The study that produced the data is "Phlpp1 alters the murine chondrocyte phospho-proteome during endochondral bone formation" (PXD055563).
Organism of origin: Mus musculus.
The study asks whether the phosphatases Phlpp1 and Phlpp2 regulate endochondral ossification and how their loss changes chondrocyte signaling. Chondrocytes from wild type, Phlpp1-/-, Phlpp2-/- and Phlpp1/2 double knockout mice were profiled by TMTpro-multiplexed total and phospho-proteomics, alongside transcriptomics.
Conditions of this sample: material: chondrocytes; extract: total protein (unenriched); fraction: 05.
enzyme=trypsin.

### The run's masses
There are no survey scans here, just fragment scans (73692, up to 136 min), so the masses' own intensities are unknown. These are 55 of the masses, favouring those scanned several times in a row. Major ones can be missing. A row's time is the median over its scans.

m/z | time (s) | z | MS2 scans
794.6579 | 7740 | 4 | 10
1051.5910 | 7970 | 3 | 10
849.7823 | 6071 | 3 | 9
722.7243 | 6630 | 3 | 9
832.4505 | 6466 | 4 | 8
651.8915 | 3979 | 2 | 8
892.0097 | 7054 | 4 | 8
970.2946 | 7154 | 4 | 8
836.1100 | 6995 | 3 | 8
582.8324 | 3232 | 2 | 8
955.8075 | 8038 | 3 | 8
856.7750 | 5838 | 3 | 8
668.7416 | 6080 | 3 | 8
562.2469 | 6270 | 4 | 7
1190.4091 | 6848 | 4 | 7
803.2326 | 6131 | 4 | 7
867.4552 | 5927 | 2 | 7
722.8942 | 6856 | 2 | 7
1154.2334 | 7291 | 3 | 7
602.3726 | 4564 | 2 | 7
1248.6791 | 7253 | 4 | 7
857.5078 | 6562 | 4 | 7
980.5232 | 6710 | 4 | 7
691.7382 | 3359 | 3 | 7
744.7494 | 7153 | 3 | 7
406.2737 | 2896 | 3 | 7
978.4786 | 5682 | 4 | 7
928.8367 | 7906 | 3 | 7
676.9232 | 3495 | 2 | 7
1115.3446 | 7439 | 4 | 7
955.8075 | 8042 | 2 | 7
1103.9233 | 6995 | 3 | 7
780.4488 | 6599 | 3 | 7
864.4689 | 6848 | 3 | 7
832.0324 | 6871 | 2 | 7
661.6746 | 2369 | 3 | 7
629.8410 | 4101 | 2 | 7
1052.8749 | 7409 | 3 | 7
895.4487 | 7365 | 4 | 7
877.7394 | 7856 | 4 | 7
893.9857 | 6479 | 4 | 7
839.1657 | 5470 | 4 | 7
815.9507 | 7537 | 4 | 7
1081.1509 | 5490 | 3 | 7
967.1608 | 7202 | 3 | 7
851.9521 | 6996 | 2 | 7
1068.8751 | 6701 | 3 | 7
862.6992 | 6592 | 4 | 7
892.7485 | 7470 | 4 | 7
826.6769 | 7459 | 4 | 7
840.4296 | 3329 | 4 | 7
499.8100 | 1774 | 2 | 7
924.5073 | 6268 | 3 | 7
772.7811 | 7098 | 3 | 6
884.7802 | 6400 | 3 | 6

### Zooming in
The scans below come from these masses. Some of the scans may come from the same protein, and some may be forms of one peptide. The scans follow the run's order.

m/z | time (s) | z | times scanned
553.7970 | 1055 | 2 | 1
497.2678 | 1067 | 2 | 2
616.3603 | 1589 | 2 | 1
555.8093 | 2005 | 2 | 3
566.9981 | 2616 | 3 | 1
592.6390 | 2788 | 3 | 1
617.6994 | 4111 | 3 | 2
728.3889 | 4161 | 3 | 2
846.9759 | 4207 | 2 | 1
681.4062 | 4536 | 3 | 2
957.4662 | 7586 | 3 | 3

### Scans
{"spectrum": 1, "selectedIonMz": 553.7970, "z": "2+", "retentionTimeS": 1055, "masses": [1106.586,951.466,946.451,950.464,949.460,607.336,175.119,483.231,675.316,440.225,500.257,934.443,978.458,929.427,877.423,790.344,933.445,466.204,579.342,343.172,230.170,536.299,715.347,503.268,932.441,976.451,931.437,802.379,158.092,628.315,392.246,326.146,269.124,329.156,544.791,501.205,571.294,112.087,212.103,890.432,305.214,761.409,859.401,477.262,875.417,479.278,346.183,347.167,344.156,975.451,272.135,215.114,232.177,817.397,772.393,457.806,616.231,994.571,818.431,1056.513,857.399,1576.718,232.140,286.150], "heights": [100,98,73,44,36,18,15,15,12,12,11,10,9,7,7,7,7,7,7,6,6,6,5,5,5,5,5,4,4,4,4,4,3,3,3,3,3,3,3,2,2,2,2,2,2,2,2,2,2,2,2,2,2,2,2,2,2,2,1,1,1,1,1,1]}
Suggested sequence: (tmtpro)-SSGAPGGGGR, 99%
Ions assigned:
112.087: imm R-NH3
158.092: y1-NH3
175.119: y1
215.114: y2-NH3
232.140: y2
272.135: y3-NH3
286.150: y7++
305.214: whole tag
329.156: y4-NH3
346.183: y4
392.246: b1
479.278: b2
483.231: y6-NH3
500.257: y6
536.299: b3
544.791: prec-H2O++
571.294: y7
579.342: a4
607.336: b4
628.315: y8
715.347: y9
761.409: b6
818.431: b7
1106.586: prec

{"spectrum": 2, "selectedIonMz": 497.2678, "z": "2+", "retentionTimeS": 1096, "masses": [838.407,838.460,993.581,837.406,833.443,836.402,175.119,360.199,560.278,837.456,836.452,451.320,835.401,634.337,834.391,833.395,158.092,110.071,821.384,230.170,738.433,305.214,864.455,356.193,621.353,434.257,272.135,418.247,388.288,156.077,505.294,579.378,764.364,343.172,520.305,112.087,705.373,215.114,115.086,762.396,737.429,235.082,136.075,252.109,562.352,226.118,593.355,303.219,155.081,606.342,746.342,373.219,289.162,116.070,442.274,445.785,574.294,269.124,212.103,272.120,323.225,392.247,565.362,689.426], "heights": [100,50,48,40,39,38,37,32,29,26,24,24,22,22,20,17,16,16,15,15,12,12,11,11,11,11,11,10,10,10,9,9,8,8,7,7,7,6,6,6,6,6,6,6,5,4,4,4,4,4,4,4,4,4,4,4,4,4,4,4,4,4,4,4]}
Suggested sequence: (tmtpro)-EAEAGGR, 99%
Ions assigned:
112.087: imm R-NH3
158.092: y1-NH3
175.119: y1
215.114: y2-NH3
272.135: y3-NH3
289.162: y3
305.214: whole tag
343.172: y4-NH3
360.199: y4
434.257: b1
505.294: b2
560.278: y6
606.342: a3
634.337: b3
705.373: b4
762.396: b5

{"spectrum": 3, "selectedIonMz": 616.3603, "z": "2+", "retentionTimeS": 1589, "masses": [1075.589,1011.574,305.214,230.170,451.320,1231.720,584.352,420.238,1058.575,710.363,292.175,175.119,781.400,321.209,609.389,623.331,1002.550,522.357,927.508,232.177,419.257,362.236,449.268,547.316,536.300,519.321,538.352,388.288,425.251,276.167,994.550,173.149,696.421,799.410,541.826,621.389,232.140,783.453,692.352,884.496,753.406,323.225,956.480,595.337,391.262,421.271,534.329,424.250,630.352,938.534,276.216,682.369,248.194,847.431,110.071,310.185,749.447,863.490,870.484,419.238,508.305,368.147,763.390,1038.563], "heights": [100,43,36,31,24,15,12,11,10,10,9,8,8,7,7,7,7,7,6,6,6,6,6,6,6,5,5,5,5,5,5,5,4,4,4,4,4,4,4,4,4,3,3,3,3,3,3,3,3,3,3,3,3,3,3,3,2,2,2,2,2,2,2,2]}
Suggested sequence: (tmtpro)-GSSSSAK(tmtpro), 99%
Ions assigned:
305.214: whole tag
362.236: b1
421.271: a2
449.268: b2
451.320: y1
508.305: a3
522.357: y2
536.300: b3
595.337: a4
609.389: y3
623.331: b4
682.369: a5
692.352: b5-H2O
696.421: y4
710.363: b5
753.406: a6
763.390: b6-H2O
781.400: b6
783.453: y5
870.484: y6
1231.720: prec

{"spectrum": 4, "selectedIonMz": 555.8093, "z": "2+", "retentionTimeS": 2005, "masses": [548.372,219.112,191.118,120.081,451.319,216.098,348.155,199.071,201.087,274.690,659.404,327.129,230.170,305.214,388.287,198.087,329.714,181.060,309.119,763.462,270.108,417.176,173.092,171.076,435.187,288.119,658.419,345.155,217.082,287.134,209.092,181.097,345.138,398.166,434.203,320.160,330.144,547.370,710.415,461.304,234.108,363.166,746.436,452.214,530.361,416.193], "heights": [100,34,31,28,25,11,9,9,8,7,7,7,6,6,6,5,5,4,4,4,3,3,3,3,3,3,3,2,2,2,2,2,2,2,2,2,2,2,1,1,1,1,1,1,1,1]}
Suggested sequence: FAESQPK(tmtpro), 98%
Ions assigned:
120.081: imm F
173.092: internal-AE-CO
191.118: a2
198.087: internal-SQ-H2O
199.071: internal-ES-H2O
201.087: internal-AE
216.098: internal-SQ
217.082: internal-ES
219.112: b2
270.108: internal-AES-H2O
288.119: internal-AES
305.214: whole tag
320.160: a3
327.129: internal-ESQ-H2O
330.144: b3-H2O
345.138: internal-ESQ
348.155: b3
417.176: b4-H2O
435.187: b4
451.319: y1
530.361: y2-H2O
548.372: y2
658.419: y3-H2O
659.404: y3-NH3
746.436: y4-NH3
763.462: y4

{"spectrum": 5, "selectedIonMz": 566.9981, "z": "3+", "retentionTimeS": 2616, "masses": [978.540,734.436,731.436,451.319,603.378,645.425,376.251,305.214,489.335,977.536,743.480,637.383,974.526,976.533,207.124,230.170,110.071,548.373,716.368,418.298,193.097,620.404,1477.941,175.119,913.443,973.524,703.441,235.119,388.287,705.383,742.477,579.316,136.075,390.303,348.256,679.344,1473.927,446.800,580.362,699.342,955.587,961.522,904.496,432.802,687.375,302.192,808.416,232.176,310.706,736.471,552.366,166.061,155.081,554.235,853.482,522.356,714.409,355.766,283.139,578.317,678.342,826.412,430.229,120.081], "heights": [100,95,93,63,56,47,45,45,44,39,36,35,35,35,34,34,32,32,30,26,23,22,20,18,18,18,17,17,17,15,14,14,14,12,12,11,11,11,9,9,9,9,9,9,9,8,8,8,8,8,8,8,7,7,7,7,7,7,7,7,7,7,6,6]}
Suggested sequence: (tmtpro)-ALNQPHPGEK(tmtpro), 99%
Ions assigned:
110.071: imm H
305.214: whole tag
348.256: a1
376.251: b1
451.319: y1
489.335: b2
580.362: y2
603.378: b3
637.383: y3
703.441: a4
714.409: b4-NH3
731.436: b4
734.436: y4
853.482: y5-H2O

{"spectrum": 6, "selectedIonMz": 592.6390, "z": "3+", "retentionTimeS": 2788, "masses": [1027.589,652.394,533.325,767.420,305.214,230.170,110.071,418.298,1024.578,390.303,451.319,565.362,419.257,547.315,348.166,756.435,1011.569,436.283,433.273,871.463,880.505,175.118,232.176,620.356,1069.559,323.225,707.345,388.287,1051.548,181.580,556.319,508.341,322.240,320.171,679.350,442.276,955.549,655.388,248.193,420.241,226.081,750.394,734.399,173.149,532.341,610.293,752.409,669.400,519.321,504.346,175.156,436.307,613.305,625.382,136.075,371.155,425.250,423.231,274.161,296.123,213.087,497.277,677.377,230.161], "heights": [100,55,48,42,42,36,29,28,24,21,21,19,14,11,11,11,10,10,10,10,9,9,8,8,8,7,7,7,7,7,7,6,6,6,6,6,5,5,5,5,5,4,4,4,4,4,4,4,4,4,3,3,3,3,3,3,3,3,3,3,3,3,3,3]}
Suggested sequence: (tmtpro)-NQC(cam)PTDTVNPVAR, 90%
Ions assigned:
175.118: y1
305.214: whole tag
419.257: b1
425.250: y4-NH3
442.276: y4
519.321: a2
547.315: b2
556.319: y5
655.388: y6
679.350: a3
707.345: b3
756.435: y7
871.463: y8
1051.548: y10-H2O
1069.559: y10

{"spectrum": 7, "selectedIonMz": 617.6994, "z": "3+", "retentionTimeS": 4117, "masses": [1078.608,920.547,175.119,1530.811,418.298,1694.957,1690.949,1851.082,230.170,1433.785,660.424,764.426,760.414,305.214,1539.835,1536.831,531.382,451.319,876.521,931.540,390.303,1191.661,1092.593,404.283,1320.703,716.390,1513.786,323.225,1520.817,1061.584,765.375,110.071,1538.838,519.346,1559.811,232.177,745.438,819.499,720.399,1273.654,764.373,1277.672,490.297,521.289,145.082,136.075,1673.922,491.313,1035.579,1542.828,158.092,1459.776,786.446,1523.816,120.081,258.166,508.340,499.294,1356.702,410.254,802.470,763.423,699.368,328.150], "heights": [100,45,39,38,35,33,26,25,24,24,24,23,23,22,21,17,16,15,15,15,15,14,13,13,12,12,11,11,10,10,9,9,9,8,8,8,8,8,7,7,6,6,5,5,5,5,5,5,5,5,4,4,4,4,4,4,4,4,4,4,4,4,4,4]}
Suggested sequence: (tmtpro)-IIEVGDTPK(tmtpro)DR, 99%
Ions assigned:
158.092: y1-NH3
175.119: y1
305.214: whole tag
390.303: a1
410.254: y4++
418.298: b1
531.382: b2
660.424: b3
802.470: y4-NH3
819.499: y4
920.547: y5
931.540: b6
1035.579: y6
1092.593: y7
1191.661: y8
1320.703: y9
1433.785: y10
1851.082: prec

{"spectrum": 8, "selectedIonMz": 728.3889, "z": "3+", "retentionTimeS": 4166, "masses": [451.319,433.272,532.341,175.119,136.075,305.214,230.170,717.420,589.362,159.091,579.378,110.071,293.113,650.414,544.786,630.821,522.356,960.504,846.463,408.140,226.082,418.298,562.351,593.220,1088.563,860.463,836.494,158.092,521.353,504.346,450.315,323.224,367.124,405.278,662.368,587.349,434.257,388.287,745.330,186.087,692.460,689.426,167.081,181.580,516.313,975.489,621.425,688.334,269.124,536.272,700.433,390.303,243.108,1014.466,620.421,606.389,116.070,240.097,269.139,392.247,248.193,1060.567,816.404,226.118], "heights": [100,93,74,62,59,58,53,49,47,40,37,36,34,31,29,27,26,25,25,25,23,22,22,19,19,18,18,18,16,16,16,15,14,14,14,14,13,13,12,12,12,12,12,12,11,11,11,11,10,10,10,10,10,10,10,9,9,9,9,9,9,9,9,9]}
Suggested sequence: (tmtpro)-QVGQENQMQWAQK(tmtpro), 99%
Ions assigned:
158.092: internal-GQ-CO
159.091: imm W
186.087: internal-GQ
243.108: internal-NQ
305.214: whole tag
405.278: a1
433.272: b1
451.319: y1
504.346: a2
532.341: b2
562.351: y2-NH3
579.378: y2
589.362: b3
650.414: y3
689.426: a4
717.420: b4
836.494: y4
846.463: b5
960.504: b6
1060.567: a7
1088.563: b7

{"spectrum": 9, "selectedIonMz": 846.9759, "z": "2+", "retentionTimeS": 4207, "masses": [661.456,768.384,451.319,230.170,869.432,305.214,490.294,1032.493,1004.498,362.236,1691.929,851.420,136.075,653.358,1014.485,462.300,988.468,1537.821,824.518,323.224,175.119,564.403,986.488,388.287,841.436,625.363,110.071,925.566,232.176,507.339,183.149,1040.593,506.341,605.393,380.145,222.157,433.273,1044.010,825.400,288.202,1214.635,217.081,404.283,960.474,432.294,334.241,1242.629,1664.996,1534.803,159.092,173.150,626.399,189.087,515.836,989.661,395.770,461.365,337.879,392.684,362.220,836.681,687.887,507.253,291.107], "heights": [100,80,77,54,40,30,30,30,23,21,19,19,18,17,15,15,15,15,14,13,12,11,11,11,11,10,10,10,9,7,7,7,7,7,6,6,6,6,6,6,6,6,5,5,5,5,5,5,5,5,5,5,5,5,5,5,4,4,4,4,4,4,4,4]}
Suggested sequence: (tmtpro)-GQYN(deam)TYPIK(tmtpro), 99%
Ions assigned:
136.075: imm Y
189.087: internal-N(deam)T-CO
217.081: internal-N(deam)T
305.214: whole tag
334.241: a1
362.236: b1
380.145: internal-YN(deam)T
451.319: y1
462.300: a2
490.294: b2
564.403: y2
625.363: a3
653.358: b3
661.456: y3
768.384: b4
824.518: y4
841.436: a5
851.420: b5-H2O
869.432: b5
925.566: y5
1004.498: a6
1014.485: b6-H2O
1032.493: b6
1040.593: y6
1214.635: a8
1242.629: b8

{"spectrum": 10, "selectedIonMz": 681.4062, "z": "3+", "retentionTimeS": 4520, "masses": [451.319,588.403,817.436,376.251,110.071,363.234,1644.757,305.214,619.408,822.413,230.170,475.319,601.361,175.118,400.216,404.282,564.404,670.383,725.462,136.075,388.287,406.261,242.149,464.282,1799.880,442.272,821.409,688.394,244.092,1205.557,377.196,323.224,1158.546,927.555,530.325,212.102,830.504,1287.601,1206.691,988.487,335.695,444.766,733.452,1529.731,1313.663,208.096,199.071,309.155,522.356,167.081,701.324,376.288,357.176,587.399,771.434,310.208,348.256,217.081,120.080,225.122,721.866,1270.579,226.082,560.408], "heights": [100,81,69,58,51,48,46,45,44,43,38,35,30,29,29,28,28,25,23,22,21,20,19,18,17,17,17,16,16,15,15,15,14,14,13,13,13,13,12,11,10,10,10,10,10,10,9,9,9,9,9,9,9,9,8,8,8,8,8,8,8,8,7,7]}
Suggested sequence: (tmtpro)-VAIHYINPPNPAK(tmtpro), 99%
Ions assigned:
110.071: imm H
136.075: imm Y
305.214: whole tag
309.155: internal-NPP
310.208: y3++
363.234: b4++
376.288: a1
404.282: b1
444.766: b5++
451.319: y1
464.282: y6++
475.319: b2
522.356: y2
560.408: a3
588.403: b3
619.408: y3
725.462: b4
733.452: y4
830.504: y5
927.555: y6

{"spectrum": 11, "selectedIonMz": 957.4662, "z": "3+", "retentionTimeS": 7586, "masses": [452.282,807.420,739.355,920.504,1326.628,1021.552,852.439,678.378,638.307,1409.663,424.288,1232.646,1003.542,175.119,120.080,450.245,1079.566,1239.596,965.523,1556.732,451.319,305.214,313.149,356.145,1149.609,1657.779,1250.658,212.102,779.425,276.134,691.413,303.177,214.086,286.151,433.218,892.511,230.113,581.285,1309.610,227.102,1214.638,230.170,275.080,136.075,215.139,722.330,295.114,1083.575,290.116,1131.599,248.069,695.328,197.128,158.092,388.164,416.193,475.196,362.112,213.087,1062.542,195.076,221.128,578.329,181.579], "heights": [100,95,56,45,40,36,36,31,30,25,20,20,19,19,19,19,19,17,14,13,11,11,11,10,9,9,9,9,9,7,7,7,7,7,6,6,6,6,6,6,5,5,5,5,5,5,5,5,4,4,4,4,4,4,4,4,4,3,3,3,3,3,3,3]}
Suggested sequence: (tmtpro)-FPEELTQTFM(ox)SC(cam)NLITGMFQR, 99%
Ions assigned:
120.080: imm F
158.092: y1-NH3
175.119: y1
197.128: internal-LT-H2O
212.102: internal-TQ-H2O
215.139: internal-LT
227.102: internal-PE
230.113: internal-TQ
248.069: internal-SC(cam)
275.080: internal-C(cam)N
276.134: internal-FQ
286.151: y2-NH3
290.116: internal-TGM
303.177: y2
305.214: whole tag
356.145: internal-PEE
362.112: internal-SC(cam)N
388.164: internal-C(cam)NL
424.288: a1
433.218: y3-NH3
450.245: y3
452.282: b1
475.196: internal-SC(cam)NL
581.285: y4
638.307: y5
678.378: b3
722.330: y6-NH3
739.355: y6
779.425: a4
807.420: b4
852.439: y7
892.511: a5
920.504: b5
965.523: y8
1003.542: b6-H2O
1021.552: b6
1062.542: y9-NH3
1079.566: y9
1131.599: b7-H2O
1149.609: b7
1232.646: b8-H2O
1239.596: y10
1250.658: b8
1309.610: y11-NH3
1326.628: y11
1409.663: y12-CH4SO
1556.732: y13-CH4SO
1657.779: y14-CH4SO

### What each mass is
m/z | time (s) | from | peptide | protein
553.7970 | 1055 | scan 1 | (tmtpro)-SSGAPGGGGR | Rbm15b
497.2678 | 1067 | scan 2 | (tmtpro)-EAEAGGR | Rbm15b
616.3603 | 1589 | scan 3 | (tmtpro)-GSSSSAK(tmtpro) | Rbm15b
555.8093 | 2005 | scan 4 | FAESQPK(tmtpro) | Eef1g
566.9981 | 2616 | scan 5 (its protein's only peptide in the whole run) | (tmtpro)-ALNQPHPGEK(tmtpro) | Terf2 (rests on one peptide)
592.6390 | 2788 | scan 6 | (tmtpro)-NQC(cam)PTDTVNPVAR | Grb10
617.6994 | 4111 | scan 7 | (tmtpro)-IIEVGDTPK(tmtpro)DR | Sec61a1 (or a close relative)
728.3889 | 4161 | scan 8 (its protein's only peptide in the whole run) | (tmtpro)-QVGQENQMQWAQK(tmtpro) | Gstz1 (rests on one peptide)
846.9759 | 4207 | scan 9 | (tmtpro)-GQYN(deam)TYPIK(tmtpro) | Sec61a1
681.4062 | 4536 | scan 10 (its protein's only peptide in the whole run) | (tmtpro)-VAIHYINPPNPAK(tmtpro) | Rae1 (rests on one peptide)
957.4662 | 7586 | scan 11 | (tmtpro)-FPEELTQTFM(ox)SC(cam)NLITGMFQR | Eef1g

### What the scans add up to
- Scans 1, 2 and 3: 3 peptides of Putative RNA-binding protein 15B (Rbm15b, Q6PHZ5). These scans cover residues 15-21, 29-35 and 84-93 of its 887 residues.
- Scans 4 and 11: 2 peptides of Elongation factor 1-gamma (Eef1g, Q9D8N0). These scans cover residues 221-227 and 328-348 of its 437 residues.
- Scans 7 and 9: 2 peptides of Protein transport protein Sec61 subunit alpha isoform 1 (Sec61a1, P61620). These scans cover residues 99-109 and 274-282 of its 476 residues. 1 of the peptides could also come from a close relative.